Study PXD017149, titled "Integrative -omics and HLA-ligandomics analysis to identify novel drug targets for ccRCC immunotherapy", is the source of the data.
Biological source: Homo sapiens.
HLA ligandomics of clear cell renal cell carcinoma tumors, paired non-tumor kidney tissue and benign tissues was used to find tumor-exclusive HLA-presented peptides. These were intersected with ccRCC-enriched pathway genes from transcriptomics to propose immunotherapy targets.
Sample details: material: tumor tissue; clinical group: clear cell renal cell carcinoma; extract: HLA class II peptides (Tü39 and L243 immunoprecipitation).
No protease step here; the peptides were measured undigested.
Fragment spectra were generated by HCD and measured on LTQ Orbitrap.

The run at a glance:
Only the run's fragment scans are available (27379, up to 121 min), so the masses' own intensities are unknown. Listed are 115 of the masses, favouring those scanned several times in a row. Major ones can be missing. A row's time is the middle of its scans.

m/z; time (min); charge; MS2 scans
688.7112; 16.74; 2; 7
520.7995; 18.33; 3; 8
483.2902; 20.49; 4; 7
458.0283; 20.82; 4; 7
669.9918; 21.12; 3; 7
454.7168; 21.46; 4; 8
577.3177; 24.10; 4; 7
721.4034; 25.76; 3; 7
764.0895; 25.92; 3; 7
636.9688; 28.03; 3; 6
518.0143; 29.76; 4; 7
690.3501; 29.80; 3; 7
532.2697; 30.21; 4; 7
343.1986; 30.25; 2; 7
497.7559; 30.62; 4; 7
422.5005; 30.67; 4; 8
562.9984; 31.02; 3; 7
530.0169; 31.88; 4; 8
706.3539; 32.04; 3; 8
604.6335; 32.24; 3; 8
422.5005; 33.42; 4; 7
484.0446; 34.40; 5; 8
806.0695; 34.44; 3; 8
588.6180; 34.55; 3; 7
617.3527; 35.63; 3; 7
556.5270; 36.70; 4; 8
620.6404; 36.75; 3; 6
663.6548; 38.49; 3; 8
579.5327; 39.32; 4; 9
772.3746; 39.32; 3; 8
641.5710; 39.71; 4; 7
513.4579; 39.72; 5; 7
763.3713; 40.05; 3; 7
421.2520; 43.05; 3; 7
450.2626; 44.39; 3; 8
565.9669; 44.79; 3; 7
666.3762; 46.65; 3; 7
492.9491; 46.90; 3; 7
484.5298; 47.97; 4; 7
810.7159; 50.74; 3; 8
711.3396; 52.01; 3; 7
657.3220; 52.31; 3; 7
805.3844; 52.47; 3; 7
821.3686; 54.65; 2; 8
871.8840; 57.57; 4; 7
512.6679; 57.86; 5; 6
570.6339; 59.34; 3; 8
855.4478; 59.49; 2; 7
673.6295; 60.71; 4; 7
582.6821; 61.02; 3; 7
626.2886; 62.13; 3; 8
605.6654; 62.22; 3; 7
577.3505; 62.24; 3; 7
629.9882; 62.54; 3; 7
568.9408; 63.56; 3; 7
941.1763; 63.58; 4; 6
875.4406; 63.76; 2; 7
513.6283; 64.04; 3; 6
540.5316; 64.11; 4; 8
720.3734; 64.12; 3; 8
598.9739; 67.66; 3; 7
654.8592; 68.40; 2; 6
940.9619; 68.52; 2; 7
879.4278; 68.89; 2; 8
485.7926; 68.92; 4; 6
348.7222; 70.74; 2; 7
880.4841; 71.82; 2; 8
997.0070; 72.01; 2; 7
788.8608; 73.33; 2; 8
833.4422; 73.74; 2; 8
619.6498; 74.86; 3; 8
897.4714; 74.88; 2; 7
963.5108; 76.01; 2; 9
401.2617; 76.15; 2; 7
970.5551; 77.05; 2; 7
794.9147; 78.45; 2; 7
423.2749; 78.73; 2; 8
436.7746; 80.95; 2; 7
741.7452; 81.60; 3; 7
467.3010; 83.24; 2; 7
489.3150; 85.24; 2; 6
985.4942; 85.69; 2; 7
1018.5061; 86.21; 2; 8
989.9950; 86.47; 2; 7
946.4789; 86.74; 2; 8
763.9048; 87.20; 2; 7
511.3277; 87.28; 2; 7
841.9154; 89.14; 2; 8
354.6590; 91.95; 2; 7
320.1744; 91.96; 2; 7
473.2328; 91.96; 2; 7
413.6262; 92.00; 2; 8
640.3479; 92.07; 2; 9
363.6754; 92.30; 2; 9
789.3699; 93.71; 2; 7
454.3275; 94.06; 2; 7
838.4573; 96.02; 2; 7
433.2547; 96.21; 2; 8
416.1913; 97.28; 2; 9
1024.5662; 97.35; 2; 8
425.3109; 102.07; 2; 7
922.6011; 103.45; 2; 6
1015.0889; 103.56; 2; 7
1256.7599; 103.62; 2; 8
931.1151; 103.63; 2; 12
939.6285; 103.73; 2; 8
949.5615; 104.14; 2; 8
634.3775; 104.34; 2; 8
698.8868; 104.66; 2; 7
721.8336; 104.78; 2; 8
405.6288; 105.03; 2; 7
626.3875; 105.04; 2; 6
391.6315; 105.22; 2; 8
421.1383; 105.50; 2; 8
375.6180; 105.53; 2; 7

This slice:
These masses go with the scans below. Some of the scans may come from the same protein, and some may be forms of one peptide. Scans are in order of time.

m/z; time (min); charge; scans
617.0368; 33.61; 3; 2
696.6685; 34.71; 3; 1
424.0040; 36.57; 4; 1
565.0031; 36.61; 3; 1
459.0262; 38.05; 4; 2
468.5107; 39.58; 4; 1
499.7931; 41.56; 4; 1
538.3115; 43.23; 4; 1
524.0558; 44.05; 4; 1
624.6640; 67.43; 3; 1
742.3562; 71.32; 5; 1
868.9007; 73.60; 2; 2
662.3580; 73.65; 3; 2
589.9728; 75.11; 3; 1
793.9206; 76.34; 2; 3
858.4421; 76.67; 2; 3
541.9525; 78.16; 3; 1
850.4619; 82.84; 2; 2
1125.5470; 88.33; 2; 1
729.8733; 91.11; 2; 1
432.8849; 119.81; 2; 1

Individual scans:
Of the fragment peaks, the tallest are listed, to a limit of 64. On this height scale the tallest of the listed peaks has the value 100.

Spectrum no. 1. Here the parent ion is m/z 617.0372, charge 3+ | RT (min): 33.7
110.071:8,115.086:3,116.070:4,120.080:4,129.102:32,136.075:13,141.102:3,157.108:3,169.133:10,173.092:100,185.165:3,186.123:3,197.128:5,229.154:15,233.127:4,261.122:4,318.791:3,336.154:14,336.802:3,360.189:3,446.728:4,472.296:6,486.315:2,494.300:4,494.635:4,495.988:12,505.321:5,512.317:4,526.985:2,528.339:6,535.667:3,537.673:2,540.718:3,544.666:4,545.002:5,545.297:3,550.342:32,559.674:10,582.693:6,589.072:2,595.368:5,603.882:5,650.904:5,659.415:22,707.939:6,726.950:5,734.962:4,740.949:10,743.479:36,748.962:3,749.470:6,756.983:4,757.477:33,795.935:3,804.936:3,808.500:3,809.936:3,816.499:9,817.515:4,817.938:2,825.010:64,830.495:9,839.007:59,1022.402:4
Best hit: RFKAIKARFAKPVYPG, fairly high, 90%
From: Peroxisomal multifunctional enzyme type 2 (HSD17B4, P51659)
Assigned peaks:
120.080 → imm F
136.075 → imm Y
169.133 → internal PV-CO
173.092 → y2
197.128 → internal PV
233.127 → internal YP-CO
261.122 → internal YP
336.154 → y3
360.189 → internal PVY
486.315 → b8 2+
595.368 → b10 2+
650.904 → b11-NH3 2+
659.415 → b11 2+
707.939 → b12 2+
748.962 → b13-NH3 2+
749.470 → b13-NH3 2+ 13C
757.477 → b13 2+
830.495 → b14-NH3 2+
839.007 → b14 2+

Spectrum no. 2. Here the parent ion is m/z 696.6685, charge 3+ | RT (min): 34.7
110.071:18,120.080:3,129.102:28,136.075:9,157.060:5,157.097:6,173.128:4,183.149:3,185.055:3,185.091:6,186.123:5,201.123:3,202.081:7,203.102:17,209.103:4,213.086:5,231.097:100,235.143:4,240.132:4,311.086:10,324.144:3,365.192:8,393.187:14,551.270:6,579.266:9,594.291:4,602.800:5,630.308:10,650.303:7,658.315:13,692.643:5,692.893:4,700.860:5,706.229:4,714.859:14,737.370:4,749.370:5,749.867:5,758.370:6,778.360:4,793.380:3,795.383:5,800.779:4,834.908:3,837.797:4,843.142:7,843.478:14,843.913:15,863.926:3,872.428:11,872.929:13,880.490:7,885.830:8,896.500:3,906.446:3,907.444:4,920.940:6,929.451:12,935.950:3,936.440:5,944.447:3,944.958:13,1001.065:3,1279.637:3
Best hit: SPAHWAQKGSHQISLDNPD, high, 99%
From: Epidermal growth factor receptor (EGFR, P00533)
Assigned peaks:
110.071 → imm H
157.097 → a2
173.128 → internal IS-CO
185.091 → b2
186.123 → internal KG
201.123 → internal IS
209.103 → internal AH
213.086 → y2-H2O
231.097 → y2
324.144 → internal HW
365.192 → a4
393.187 → b4
551.270 → a5
579.266 → b5
594.291 → b11 2+
650.303 → b6
658.315 → b12 2+
714.859 → b13 2+
749.370 → b14-H2O 2+
749.867 → b14-NH3 2+
758.370 → b14 2+
778.360 → b7
872.428 → b16 2+
872.929 → b16 2+ 13C
906.446 → b8
920.940 → b17-NH3 2+
929.451 → b17 2+

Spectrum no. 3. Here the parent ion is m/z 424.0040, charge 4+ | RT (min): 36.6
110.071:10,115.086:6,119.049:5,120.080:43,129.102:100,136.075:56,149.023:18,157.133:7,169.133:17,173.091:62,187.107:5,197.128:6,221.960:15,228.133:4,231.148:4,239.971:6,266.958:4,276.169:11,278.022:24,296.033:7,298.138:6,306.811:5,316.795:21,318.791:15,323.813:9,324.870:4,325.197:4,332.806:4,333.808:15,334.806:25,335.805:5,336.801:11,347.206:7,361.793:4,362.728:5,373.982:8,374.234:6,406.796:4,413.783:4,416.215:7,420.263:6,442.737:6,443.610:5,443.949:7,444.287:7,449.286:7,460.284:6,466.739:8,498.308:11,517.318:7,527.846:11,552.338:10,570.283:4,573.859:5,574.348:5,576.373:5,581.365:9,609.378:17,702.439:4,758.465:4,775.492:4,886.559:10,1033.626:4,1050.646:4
Against scan 1, the neutral mass is about 156.10 Da lighter. Recurring here: scan 1's y2. Moved by the same mass, divided by the ion's charge: scan 1's b10 2+ to 517.318 (b9 2+ here), b11 2+ to 581.365 (b10 2+ here).
Best hit: FKAIKARFAKPVYPG, high, 99%
From: Peroxisomal multifunctional enzyme type 2 (HSD17B4, P51659)
Assigned peaks:
120.080 → imm F
136.075 → imm Y
173.091 → y2
276.169 → b2
347.206 → b3
420.263 → b11 3+
517.318 → b9 2+
581.365 → b10 2+
1033.626 → b9

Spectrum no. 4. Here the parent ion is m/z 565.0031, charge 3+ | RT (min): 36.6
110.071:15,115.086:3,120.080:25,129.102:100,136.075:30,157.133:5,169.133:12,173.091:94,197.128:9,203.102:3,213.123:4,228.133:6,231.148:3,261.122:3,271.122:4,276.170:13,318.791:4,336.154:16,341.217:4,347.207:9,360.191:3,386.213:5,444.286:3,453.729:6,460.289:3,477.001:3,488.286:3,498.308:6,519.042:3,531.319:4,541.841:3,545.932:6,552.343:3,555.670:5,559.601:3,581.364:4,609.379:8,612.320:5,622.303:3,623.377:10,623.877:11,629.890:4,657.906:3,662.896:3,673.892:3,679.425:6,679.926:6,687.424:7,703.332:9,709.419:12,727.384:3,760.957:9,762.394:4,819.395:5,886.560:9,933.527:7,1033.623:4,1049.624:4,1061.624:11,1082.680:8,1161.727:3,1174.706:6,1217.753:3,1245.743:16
Same neutral mass as scan 3, at another charge and at about the same time. The peaks in common include that scan's b2, b3, b9, b10 2+ and y2.
Best hit: FKAIKARFAKPVYPG, high, 99%
From: Peroxisomal multifunctional enzyme type 2 (HSD17B4, P51659)
Assigned peaks:
120.080 → imm F
136.075 → imm Y
173.091 → y2
276.170 → b2
336.154 → y3
347.207 → b3
360.191 → internal PVY
460.289 → b4
488.286 → internal KPVY
581.364 → b10 2+
629.890 → b11 2+
673.892 → y12 2+
679.425 → b12 2+
679.926 → b12 2+ 13C
709.419 → y13 2+
760.957 → b13 2+
1033.623 → b9
1161.727 → b10

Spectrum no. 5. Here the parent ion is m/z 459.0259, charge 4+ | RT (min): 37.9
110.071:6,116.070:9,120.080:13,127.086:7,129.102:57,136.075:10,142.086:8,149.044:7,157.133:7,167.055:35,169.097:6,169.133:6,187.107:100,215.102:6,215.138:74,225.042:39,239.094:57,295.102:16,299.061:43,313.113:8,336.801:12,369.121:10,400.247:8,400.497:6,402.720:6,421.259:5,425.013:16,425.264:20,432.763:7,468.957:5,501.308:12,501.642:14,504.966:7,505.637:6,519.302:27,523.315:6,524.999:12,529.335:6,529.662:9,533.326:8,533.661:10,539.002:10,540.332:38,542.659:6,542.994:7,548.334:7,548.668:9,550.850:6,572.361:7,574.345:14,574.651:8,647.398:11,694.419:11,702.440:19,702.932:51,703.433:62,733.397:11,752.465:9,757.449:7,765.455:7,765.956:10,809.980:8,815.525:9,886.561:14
Best hit: DVSRFKAIKARFAKPV, fairly high, 90%
From: Peroxisomal multifunctional enzyme type 2 (HSD17B4, P51659)
Assigned peaks:
120.080 → imm F
187.107 → a2
215.102 → b2
215.138 → y2
402.720 → b7 2+
519.302 → internal SRFK
523.315 → b9 2+
550.850 → y10 2+
733.397 → b6
809.980 → b14 2+

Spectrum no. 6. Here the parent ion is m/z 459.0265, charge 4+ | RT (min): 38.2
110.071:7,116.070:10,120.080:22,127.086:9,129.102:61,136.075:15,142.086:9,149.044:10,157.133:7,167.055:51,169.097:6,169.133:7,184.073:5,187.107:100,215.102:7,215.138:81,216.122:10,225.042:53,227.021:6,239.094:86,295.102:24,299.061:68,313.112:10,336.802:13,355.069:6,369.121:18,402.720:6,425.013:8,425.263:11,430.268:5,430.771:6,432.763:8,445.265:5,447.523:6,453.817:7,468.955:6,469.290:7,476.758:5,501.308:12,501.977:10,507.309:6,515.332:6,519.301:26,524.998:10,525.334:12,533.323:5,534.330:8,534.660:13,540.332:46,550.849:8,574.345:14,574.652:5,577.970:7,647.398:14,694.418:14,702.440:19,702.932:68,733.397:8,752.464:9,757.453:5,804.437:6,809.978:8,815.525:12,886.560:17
Same precursor as scan 5 and at about the same time. Recurring here: that scan's b2, b6, b7 2+, b14 2+, y2 and y10 2+.
Best hit: DVSRFKAIKARFAKPV, fairly high, 90%
From: Peroxisomal multifunctional enzyme type 2 (HSD17B4, P51659)
Assigned peaks:
120.080 → imm F
187.107 → a2
215.102 → b2
215.138 → y2
402.720 → b7 2+
430.268 → y15 4+
515.332 → y9 2+
519.301 → internal SRFK
550.849 → y10 2+
733.397 → b6
804.437 → b7
809.978 → b14 2+

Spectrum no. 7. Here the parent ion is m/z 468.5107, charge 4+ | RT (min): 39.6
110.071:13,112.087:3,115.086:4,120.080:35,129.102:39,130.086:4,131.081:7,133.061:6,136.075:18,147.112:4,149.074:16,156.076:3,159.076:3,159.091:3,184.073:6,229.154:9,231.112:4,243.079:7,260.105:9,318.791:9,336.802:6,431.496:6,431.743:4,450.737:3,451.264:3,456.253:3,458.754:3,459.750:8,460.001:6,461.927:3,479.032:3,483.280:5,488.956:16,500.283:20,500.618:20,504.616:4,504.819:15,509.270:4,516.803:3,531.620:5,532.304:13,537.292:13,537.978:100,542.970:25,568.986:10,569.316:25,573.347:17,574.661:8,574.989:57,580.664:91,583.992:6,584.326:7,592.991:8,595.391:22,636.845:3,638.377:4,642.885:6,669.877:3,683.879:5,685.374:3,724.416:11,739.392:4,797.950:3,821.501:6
Best hit: MQFYRHGISRPLRPL, high, 99%
From: Cathepsin F (CTSF, Q9UBX1)
Assigned peaks:
110.071 → imm H
112.087 → imm R-NH3
120.080 → imm F
136.075 → imm Y
229.154 → y2
243.079 → b2-NH3
260.105 → b2
488.956 → y12 3+
504.819 → y9 2+
537.978 → y13 3+
573.347 → y10 2+
580.664 → y14 3+
595.391 → y5
642.885 → y11-NH3 2+
724.416 → y12-NH3 2+
797.950 → y13-NH3 2+
821.501 → y7-NH3

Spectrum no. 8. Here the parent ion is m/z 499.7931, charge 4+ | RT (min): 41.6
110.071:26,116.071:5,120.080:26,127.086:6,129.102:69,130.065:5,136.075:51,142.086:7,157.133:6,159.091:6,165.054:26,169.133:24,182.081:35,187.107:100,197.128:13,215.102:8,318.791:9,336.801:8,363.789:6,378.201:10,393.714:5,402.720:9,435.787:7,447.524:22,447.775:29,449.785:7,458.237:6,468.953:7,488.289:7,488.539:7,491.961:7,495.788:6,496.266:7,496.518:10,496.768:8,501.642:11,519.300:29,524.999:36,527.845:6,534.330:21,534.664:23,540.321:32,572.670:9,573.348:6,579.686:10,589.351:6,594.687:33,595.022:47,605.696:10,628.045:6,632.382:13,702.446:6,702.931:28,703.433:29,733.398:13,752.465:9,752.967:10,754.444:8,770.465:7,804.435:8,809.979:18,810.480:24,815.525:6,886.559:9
Against scan 6, the neutral mass is about 163.07 Da heavier. Shared peaks include scan 6's b2, b6, b7, b7 2+ and b14 2+. Moved by the same mass, divided by the ion's charge: that scan's y2 to 378.201 (y3 here), y10 2+ to 632.382 (y11 2+ here).
Best hit: DVSRFKAIKARFAKPVY, high, 99%
From: Peroxisomal multifunctional enzyme type 2 (HSD17B4, P51659)
Assigned peaks:
120.080 → imm F
136.075 → imm Y
182.081 → y1
187.107 → a2
215.102 → b2
378.201 → y3
393.714 → b7-H2O 2+
402.720 → b7 2+
458.237 → b4
488.289 → y4-H2O
519.300 → internal SRFK
540.321 → y9 2+
572.670 → b15 3+
594.687 → y15 3+
595.022 → y15 3+ 13C
605.696 → b16 3+
632.382 → y11 2+
733.398 → b6
804.435 → b7
809.979 → b14 2+
810.480 → b14 2+ 13C

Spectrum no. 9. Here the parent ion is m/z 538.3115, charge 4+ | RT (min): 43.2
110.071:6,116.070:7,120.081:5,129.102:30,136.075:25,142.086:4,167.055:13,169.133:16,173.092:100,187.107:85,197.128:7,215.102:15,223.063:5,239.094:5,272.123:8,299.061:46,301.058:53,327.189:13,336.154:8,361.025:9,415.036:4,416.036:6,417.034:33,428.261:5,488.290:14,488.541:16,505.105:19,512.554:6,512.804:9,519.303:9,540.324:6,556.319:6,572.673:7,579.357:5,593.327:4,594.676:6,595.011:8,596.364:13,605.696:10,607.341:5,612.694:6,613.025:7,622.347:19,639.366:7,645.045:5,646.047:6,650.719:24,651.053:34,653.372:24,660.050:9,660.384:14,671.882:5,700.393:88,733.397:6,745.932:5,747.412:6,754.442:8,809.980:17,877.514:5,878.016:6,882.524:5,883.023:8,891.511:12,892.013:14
Compared with scan 8, this peptide measures about 154.07 Da heavier. Shared peaks include scan 8's b2, b6, b14 2+, b15 3+ and b16 3+. Shifted by that mass, divided by the ion's charge: that scan's y1 to 336.154 (y3 here), y15 3+ to 646.047 (y17 3+ here).
Best hit: DVSRFKAIKARFAKPVYPG, fairly high, 90%
From: Peroxisomal multifunctional enzyme type 2 (HSD17B4, P51659)
Assigned peaks:
120.081 → imm F
136.075 → imm Y
173.092 → y2
187.107 → a2
215.102 → b2
336.154 → y3
488.290 → internal KPVY
519.303 → internal SRFK
540.324 → b14 3+
572.673 → b15 3+
605.696 → b16 3+
646.047 → y17 3+
660.050 → b17 3+
660.384 → b17 3+ 13C
733.397 → b6
745.932 → b13 2+
809.980 → b14 2+

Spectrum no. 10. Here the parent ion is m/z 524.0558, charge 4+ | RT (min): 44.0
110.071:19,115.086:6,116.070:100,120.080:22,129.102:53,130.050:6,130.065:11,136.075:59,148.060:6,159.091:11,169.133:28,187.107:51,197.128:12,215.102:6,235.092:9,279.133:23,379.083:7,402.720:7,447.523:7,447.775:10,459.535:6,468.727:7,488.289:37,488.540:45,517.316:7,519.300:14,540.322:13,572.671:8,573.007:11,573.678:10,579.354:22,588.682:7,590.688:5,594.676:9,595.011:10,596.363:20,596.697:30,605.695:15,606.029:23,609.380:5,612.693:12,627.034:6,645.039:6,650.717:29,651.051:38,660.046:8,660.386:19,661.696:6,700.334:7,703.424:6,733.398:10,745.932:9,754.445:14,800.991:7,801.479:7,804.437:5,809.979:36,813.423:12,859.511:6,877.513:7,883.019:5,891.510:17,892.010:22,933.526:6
Compared with scan 9, this peptide measures about 57.02 Da lighter. Recurring here: that scan's b2, b6, b13 2+, b14 2+, b14 3+, b15 3+, b16 3+ and b17 3+. Shifted by that mass, divided by the ion's charge: that scan's y2 to 116.070 (y1 here), y3 to 279.133 (y2 here), y17 3+ to 627.034 (y16 3+ here).
Best hit: DVSRFKAIKARFAKPVYP, fairly high, 90%
From: Peroxisomal multifunctional enzyme type 2 (HSD17B4, P51659)
Assigned peaks:
116.070 → y1
120.080 → imm F
136.075 → imm Y
187.107 → a2
215.102 → b2
279.133 → y2
402.720 → b7 2+
488.289 → internal KPVY
519.300 → internal SRFK
540.322 → b14 3+
572.671 → b15 3+
573.007 → b15 3+ 13C
605.695 → b16 3+
606.029 → b16 3+ 13C
627.034 → y16 3+
660.046 → b17 3+
660.386 → b17 3+ 13C
733.398 → b6
745.932 → b13 2+
804.437 → b7
809.979 → b14 2+

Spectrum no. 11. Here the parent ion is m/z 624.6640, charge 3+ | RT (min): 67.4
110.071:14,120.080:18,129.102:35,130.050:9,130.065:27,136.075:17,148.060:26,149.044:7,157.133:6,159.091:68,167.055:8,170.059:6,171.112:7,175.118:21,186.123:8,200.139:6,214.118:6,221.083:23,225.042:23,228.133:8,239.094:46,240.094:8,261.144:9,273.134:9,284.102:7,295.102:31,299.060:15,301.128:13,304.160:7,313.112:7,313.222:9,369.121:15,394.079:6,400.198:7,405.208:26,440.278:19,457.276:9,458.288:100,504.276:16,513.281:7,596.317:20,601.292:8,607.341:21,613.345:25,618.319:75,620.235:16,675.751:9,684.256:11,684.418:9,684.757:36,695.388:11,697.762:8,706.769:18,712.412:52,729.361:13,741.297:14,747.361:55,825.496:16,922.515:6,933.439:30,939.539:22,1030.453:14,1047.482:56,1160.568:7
Best hit: KAIWNVINWENVTER, high, 99%
From: Superoxide dismutase [Mn], mitochondrial (SOD2, P04179)
Assigned peaks:
159.091 → imm W
175.118 → y1
186.123 → internal NV-CO
200.139 → b2
214.118 → internal NV
228.133 → internal IN
273.134 → internal WN-CO
301.128 → internal WN
304.160 → y2
313.222 → b3
400.198 → internal WNV
405.208 → y3
504.276 → y4
513.281 → internal IWNV
596.317 → b5-NH3
601.292 → y5-NH3
613.345 → b5
618.319 → y5
684.418 → a6
695.388 → b6-NH3
712.412 → b6
747.361 → y6
825.496 → b7
922.515 → b8-NH3
933.439 → y7
939.539 → b8
1030.453 → y8-NH3
1047.482 → y8
1160.568 → y9

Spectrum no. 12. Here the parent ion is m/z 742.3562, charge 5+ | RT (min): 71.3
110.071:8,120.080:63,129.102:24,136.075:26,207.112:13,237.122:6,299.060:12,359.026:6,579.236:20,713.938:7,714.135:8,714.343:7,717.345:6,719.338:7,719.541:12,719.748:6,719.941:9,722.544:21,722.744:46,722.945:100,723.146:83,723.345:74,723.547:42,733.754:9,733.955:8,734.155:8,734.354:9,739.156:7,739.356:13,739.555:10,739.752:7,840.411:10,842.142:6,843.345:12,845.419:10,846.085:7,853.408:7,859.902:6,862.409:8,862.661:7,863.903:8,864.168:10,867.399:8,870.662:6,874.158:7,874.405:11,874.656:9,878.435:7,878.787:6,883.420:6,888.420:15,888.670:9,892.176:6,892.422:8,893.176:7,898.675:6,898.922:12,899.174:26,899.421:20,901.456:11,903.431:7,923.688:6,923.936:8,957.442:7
Best hit: unidentified

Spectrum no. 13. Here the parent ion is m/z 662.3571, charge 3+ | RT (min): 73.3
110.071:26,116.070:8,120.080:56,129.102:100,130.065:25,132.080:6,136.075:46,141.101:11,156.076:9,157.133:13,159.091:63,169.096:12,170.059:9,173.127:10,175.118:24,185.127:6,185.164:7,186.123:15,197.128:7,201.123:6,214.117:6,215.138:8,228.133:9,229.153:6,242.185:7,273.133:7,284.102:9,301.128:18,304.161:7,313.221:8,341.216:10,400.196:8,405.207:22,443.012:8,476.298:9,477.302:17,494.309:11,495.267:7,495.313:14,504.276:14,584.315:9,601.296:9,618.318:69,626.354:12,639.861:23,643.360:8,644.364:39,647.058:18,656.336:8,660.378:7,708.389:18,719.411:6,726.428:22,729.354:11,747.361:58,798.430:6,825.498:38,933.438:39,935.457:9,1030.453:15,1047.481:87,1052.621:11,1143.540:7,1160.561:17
Relative to scan 11, the neutral mass is about 113.08 Da heavier. The peaks in common include that scan's y2, y3, y4, y5, y6, y7, y8 and y9. Moved by the same mass: that scan's b2 to 313.221 (b3 here), b5 to 726.428 (b6 here), b6 to 825.498 (b7 here), b8 to 1052.621 (b9 here).
Best hit: LKAIWNVINWENVTER, high, 99%
From: Superoxide dismutase [Mn], mitochondrial (SOD2, P04179)
Assigned peaks:
157.133 → internal AI-CO
159.091 → imm W
173.127 → internal VT-CO
175.118 → y1
185.127 → internal AI
186.123 → internal NV-CO
201.123 → internal VT
214.117 → internal NV
228.133 → internal IN
242.185 → b2
273.133 → internal WN-CO
301.128 → internal WN
304.161 → y2
313.221 → b3
400.196 → internal WNV
405.207 → y3
504.276 → y4
601.296 → y5-NH3
618.318 → y5
726.428 → b6
729.354 → y6-H2O
747.361 → y6
825.498 → b7
933.438 → y7
1030.453 → y8-NH3
1047.481 → y8
1052.621 → b9
1143.540 → y9-NH3
1160.561 → y9

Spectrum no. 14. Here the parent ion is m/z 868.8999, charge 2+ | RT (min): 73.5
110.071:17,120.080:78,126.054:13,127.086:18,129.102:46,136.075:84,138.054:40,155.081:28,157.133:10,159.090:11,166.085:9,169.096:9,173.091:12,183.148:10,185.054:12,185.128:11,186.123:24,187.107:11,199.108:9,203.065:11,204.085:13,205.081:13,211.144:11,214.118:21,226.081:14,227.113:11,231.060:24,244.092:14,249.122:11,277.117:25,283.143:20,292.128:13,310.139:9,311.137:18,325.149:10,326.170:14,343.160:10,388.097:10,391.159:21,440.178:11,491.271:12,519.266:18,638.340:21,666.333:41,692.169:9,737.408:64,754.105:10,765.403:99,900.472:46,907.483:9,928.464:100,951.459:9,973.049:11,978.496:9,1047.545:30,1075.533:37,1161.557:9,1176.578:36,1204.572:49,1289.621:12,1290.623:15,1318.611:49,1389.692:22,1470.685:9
Best hit: SRGFAFVYFENVDDA, high, 99%
From: Transformer-2 protein homolog beta (TRA2B, P62995)
Assigned peaks:
120.080 → imm F
136.075 → imm Y
205.081 → y2
227.113 → b2-NH3
325.149 → internal ENV-H2O
343.160 → internal ENV
391.159 → internal FEN
440.178 → internal YFE
491.271 → a5
519.266 → b5
638.340 → a6
666.333 → b6
737.408 → a7
765.403 → b7
900.472 → a8
928.464 → b8
1075.533 → b9
1176.578 → a10
1204.572 → b10
1290.623 → a11
1318.611 → b11

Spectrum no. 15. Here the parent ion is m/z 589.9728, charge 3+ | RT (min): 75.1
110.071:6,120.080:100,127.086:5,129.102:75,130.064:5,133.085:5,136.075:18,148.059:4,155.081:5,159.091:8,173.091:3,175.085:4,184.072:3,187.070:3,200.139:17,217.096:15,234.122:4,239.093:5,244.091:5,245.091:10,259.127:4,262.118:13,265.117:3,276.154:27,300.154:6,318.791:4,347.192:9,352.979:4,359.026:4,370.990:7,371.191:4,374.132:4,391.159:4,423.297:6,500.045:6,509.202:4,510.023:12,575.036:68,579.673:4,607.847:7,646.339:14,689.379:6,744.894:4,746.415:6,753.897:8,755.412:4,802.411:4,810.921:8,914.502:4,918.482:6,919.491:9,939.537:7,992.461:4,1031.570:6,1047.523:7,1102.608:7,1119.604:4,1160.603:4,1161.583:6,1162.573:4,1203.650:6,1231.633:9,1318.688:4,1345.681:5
Best hit: FNEYWRLIGELAKE, high, 99%
From: Protein S100-A13 (S100A13, Q99584)
Assigned peaks:
120.080 → imm F
136.075 → imm Y
148.059 → y1
159.091 → imm W
187.070 → internal GE
200.139 → internal AK
234.122 → a2
244.091 → internal NE
245.091 → b2-NH3
259.127 → y2-NH3
262.118 → b2
276.154 → y2
300.154 → internal IGE
347.192 → y3
371.191 → internal GELA
374.132 → b3-NH3
391.159 → b3
607.847 → y10 2+
646.339 → y6
689.379 → y11 2+
744.894 → y12-H2O 2+
753.897 → y12 2+
802.411 → b13-NH3 2+
810.921 → b13 2+
992.461 → b7-NH3
1161.583 → b9-H2O
1162.573 → b9-NH3

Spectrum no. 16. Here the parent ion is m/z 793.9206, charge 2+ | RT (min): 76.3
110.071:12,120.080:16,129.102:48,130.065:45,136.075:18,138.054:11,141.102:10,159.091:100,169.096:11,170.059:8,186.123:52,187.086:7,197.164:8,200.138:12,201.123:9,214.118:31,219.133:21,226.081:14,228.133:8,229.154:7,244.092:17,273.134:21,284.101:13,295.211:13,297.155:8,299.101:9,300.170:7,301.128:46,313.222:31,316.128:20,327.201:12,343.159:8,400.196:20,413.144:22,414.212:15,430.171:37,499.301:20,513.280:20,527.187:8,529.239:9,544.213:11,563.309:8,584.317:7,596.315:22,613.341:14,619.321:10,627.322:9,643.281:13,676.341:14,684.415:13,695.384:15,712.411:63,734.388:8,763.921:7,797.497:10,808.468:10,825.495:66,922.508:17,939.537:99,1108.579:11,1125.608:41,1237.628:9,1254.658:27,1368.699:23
Against scan 11, this peptide measures about 285.14 Da lighter. Recurring here: scan 11's b2, b3, b5, b6, b7 and b8. Shifted by that mass: scan 11's y4 to 219.133 (y2 here).
Best hit: KAIWNVINWENVT, high, 99%
From: Superoxide dismutase [Mn], mitochondrial (SOD2, P04179)
Assigned peaks:
159.091 → imm W
186.123 → internal NV-CO
200.138 → b2
201.123 → y2-H2O
214.118 → internal NV
219.133 → y2
226.081 → internal EN-H2O
228.133 → internal IN
244.092 → internal EN
273.134 → internal WN-CO
295.211 → b3-H2O
300.170 → internal IW
301.128 → internal WN
313.222 → b3
316.128 → internal WE
327.201 → internal NVI
343.159 → internal ENV
400.196 → internal WNV
414.212 → internal IWN
430.171 → internal NWE
499.301 → b4
513.280 → internal IWNV
529.239 → internal WENV
544.213 → internal NWEN
563.309 → b9 2+
596.315 → b5-NH3
613.341 → b5
619.321 → b10-NH3 2+
676.341 → b11-NH3 2+
684.415 → a6
695.384 → b6-NH3
712.411 → b6
734.388 → b12 2+
797.497 → a7
808.468 → b7-NH3
825.495 → b7
922.508 → b8-NH3
939.537 → b8
1108.579 → b9-NH3
1125.608 → b9
1237.628 → b10-NH3
1254.658 → b10
1368.699 → b11

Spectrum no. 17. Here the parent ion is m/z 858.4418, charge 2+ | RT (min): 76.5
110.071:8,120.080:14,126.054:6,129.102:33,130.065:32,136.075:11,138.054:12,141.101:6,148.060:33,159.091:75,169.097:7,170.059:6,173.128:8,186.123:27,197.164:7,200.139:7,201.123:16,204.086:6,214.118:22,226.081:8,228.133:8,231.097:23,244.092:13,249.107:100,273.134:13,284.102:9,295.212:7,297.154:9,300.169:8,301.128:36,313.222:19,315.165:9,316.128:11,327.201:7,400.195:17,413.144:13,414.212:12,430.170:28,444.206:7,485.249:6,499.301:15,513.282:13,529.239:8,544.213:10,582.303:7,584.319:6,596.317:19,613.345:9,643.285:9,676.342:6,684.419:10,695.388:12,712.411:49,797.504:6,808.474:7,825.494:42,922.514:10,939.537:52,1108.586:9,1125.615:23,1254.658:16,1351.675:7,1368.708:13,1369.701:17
Compared with scan 16, the neutral mass is about 129.04 Da heavier. Recurring here: scan 16's b4, b5, b6, b7, b8, b9, b10 and b11.
Best hit: KAIWNVINWENVTE, high, 99%
From: Superoxide dismutase [Mn], mitochondrial (SOD2, P04179)
Assigned peaks:
148.060 → y1
159.091 → imm W
173.128 → internal VT-CO
186.123 → internal NV-CO
200.139 → b2
201.123 → internal VT
214.118 → internal NV
226.081 → internal EN-H2O
228.133 → internal IN
231.097 → y2-H2O
244.092 → internal EN
249.107 → y2
273.134 → internal WN-CO
295.212 → b3-H2O
297.154 → internal NVT-H2O
300.169 → internal IW
301.128 → internal WN
313.222 → b3
315.165 → internal NVT
316.128 → internal WE
327.201 → internal NVI
400.195 → internal WNV
414.212 → internal IWN
430.170 → internal NWE
444.206 → y4-H2O
485.249 → internal AIWN
499.301 → b4
513.282 → internal IWNV
529.239 → internal WENV
544.213 → internal NWEN
596.317 → b5-NH3
613.345 → b5
676.342 → b11-NH3 2+
684.419 → a6
695.388 → b6-NH3
712.411 → b6
797.504 → a7
808.474 → b7-NH3
825.494 → b7
922.514 → b8-NH3
939.537 → b8
1108.586 → b9-NH3
1125.615 → b9
1254.658 → b10
1351.675 → b11-NH3
1368.708 → b11
1369.701 → b11 13C

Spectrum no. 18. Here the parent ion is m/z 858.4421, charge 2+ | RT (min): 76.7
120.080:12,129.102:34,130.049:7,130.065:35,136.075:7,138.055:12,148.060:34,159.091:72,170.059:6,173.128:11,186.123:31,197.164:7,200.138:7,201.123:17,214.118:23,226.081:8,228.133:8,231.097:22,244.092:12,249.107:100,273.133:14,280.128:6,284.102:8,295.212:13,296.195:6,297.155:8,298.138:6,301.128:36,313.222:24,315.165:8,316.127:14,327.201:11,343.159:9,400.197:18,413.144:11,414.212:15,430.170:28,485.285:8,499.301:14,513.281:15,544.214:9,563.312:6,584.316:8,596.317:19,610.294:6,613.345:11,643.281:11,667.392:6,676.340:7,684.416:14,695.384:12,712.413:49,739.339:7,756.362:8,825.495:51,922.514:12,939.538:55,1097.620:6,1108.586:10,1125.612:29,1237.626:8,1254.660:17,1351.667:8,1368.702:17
The same precursor as scan 17 and at about the same time. Shared peaks include scan 17's b6, b7, b8, b9, b10, b11, y1 and y2.
Best hit: KAIWNVINWENVTE, high, 99%
From: Superoxide dismutase [Mn], mitochondrial (SOD2, P04179)
Assigned peaks:
130.049 → y1-H2O
148.060 → y1
159.091 → imm W
173.128 → internal VT-CO
186.123 → internal NV-CO
200.138 → b2
201.123 → internal VT
214.118 → internal NV
226.081 → internal EN-H2O
228.133 → internal IN
231.097 → y2-H2O
244.092 → internal EN
249.107 → y2
273.133 → internal WN-CO
295.212 → b3-H2O
296.195 → b3-NH3
297.155 → internal NVT-H2O
301.128 → internal WN
313.222 → b3
315.165 → internal NVT
316.127 → internal WE
327.201 → internal NVI
343.159 → internal ENV
400.197 → internal WNV
414.212 → internal IWN
430.170 → internal NWE
499.301 → b4
513.281 → internal IWNV
544.214 → internal NWEN
563.312 → b9 2+
596.317 → b5-NH3
613.345 → b5
676.340 → b11-NH3 2+
684.416 → a6
695.384 → b6-NH3
712.413 → b6
825.495 → b7
922.514 → b8-NH3
939.538 → b8
1097.620 → a9
1108.586 → b9-NH3
1125.612 → b9
1237.626 → b10-NH3
1254.660 → b10
1351.667 → b11-NH3
1368.702 → b11

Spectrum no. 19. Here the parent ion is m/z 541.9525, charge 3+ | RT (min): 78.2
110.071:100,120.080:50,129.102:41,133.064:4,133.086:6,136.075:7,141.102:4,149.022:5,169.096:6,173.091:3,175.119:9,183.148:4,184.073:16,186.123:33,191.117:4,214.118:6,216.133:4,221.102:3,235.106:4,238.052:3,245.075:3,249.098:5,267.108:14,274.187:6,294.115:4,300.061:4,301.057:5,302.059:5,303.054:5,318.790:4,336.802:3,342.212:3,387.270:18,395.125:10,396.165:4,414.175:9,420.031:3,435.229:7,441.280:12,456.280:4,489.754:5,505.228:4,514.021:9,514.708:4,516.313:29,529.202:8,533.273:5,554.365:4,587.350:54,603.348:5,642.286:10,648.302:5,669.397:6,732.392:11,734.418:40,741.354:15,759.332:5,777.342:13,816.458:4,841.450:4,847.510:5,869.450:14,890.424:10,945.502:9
Best hit: SKSMVDELFAEIVR, high, 99%
From: Ras-related protein Rap-2c (RAP2C, Q9Y3L5)
Assigned peaks:
120.080 → imm F
175.119 → y1
216.133 → b2
274.187 → y2
387.270 → y3
505.228 → internal DELF
516.313 → y4
533.273 → b5
587.350 → y5
648.302 → b6
734.418 → y6
759.332 → b7-H2O
777.342 → b7
890.424 → b8

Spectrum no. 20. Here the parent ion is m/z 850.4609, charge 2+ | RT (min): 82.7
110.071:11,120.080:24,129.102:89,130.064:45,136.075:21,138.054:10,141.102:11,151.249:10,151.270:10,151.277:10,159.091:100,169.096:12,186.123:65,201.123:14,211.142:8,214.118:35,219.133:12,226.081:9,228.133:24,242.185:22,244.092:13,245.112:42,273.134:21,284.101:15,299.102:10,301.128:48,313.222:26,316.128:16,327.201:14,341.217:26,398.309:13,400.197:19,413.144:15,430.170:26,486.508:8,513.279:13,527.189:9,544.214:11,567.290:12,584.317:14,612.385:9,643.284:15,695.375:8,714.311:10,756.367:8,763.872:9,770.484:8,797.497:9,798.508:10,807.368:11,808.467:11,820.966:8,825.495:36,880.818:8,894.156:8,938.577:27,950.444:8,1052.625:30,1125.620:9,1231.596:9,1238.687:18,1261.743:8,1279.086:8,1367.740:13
Against scan 16, this peptide measures about 113.08 Da heavier. Shared peaks include scan 16's y2. Moved by the same mass: scan 16's b2 to 313.222 (b3 here), b4 to 612.385 (b5 here), b6 to 825.495 (b7 here), b7 to 938.577 (b8 here), b8 to 1052.625 (b9 here).
Best hit: LKAIWNVINWENVT, high, 99%
From: Superoxide dismutase [Mn], mitochondrial (SOD2, P04179)
Assigned peaks:
159.091 → imm W
201.123 → y2-H2O
219.133 → y2
242.185 → b2
313.222 → b3
327.201 → internal NVI
400.197 → internal WNV
430.170 → internal NWE
513.279 → internal IWNV
544.214 → internal NWEN
612.385 → b5
797.497 → a7
808.467 → b7-NH3
825.495 → b7
938.577 → b8
1052.625 → b9
1367.740 → b11

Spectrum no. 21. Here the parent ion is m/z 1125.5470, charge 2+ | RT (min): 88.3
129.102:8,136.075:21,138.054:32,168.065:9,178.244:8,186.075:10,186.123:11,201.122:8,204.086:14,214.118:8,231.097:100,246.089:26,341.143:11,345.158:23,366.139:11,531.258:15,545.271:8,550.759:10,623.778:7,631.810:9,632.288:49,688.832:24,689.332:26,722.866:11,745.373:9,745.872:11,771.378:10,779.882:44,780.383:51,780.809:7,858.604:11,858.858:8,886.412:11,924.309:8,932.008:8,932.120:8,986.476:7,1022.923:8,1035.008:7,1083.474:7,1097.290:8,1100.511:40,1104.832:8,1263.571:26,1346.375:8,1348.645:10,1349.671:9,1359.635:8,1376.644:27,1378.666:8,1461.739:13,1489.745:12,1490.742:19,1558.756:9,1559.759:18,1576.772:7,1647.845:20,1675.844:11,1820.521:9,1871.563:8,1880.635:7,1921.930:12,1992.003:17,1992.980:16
Best hit: NPENQFRVDYILSVMNVPD, high, 99%
From: Guanine nucleotide-binding protein G(s) subunit alpha isoforms short (GNAS, P63092)
Assigned peaks:
136.075 → imm Y
186.123 → internal NV-CO
201.122 → internal LS
214.118 → internal NV
231.097 → y2
246.089 → internal MN
341.143 → b3
345.158 → internal VMN
550.759 → b9 2+
623.778 → b10-NH3 2+
632.288 → b10 2+
688.832 → b11 2+
689.332 → b11 2+ 13C
745.373 → b12 2+
745.872 → b12 2+ 13C
779.882 → b13-H2O 2+
780.383 → b13-NH3 2+
886.412 → b7
1083.474 → b9-NH3
1100.511 → b9
1263.571 → b10
1359.635 → b11-NH3
1376.644 → b11
1461.739 → a12
1489.745 → b12
1490.742 → b12 13C
1558.756 → b13-H2O
1559.759 → b13-NH3
1576.772 → b13
1647.845 → a14
1675.844 → b14

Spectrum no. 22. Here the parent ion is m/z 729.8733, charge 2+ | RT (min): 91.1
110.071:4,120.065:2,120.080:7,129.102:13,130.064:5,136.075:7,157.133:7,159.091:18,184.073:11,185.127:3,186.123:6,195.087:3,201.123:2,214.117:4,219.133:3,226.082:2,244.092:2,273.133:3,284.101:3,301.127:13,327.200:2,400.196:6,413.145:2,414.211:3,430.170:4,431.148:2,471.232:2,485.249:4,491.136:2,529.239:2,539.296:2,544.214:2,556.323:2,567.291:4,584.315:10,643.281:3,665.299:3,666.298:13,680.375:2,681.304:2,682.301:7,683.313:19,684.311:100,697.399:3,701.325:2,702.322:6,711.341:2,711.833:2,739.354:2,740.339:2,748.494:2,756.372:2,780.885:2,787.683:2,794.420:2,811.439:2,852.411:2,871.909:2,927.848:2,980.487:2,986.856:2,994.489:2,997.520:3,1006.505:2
Relative to scan 16, this peptide measures about 128.09 Da lighter. Recurring here: scan 16's y2. Shifted by that mass: scan 16's b3 to 185.127 (b2 here), b5 to 485.249 (b4 here), b6 to 584.315 (b5 here), b7 to 697.399 (b6 here), b8 to 811.439 (b7 here).
Best hit: AIWNVINWENVT, high, 99%
From: Superoxide dismutase [Mn], mitochondrial (SOD2, P04179)
Assigned peaks:
120.065 → y1
157.133 → a2
159.091 → imm W
185.127 → b2
201.123 → y2-H2O
219.133 → y2
485.249 → b4
556.323 → a5
567.291 → b5-NH3
584.315 → b5
680.375 → b6-NH3
697.399 → b6
794.420 → b7-NH3
811.439 → b7
980.487 → b8-NH3
997.520 → b8

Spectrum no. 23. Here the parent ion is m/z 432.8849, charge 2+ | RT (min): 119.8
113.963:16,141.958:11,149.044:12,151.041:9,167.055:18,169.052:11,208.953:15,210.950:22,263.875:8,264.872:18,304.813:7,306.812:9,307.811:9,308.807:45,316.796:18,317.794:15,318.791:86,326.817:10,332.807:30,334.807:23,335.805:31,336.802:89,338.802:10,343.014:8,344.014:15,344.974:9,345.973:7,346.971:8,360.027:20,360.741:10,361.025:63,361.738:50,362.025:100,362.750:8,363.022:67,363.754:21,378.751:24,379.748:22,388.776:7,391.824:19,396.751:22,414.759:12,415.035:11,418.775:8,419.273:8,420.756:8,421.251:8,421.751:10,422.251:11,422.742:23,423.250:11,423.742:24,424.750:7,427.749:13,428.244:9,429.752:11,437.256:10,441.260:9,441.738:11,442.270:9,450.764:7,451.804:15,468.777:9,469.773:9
Best hit: no peptide assigned

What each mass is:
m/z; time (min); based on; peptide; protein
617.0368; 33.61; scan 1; RFKAIKARFAKPVYPG; HSD17B4
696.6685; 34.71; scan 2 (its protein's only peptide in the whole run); SPAHWAQKGSHQISLDNPD; EGFR (rests on one peptide)
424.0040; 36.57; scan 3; FKAIKARFAKPVYPG; HSD17B4
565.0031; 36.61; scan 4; FKAIKARFAKPVYPG; HSD17B4
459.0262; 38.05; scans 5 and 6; DVSRFKAIKARFAKPV; HSD17B4
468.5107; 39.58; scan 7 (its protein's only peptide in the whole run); MQFYRHGISRPLRPL; CTSF (rests on one peptide)
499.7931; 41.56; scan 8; DVSRFKAIKARFAKPVY; HSD17B4
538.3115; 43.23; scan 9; DVSRFKAIKARFAKPVYPG; HSD17B4
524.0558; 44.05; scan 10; DVSRFKAIKARFAKPVYP; HSD17B4
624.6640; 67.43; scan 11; KAIWNVINWENVTER; SOD2
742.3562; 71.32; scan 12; unknown; -
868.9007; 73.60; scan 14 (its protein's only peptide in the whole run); SRGFAFVYFENVDDA; TRA2B (rests on one peptide)
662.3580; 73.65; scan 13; LKAIWNVINWENVTER; SOD2
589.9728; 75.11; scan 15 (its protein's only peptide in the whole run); FNEYWRLIGELAKE; S100A13 (rests on one peptide)
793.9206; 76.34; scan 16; KAIWNVINWENVT; SOD2
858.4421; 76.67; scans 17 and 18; KAIWNVINWENVTE; SOD2
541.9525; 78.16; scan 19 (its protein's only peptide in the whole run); SKSMVDELFAEIVR; RAP2C (rests on one peptide)
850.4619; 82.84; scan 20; LKAIWNVINWENVT; SOD2
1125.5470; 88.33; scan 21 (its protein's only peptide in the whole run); NPENQFRVDYILSVMNVPD; GNAS (rests on one peptide)
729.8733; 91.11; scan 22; AIWNVINWENVT; SOD2
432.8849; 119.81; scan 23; unknown; -

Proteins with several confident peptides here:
- Scans 1, 3, 4, 5, 6, 8, 9 and 10: 6 peptides of Peroxisomal multifunctional enzyme type 2 (HSD17B4, P51659). These scans cover residues 552-570 of its 736 residues.
- Scans 11, 13, 16, 17, 18, 20 and 22: 6 peptides of Superoxide dismutase [Mn], mitochondrial (SOD2, P04179). These scans cover residues 201-216 of its 222 residues.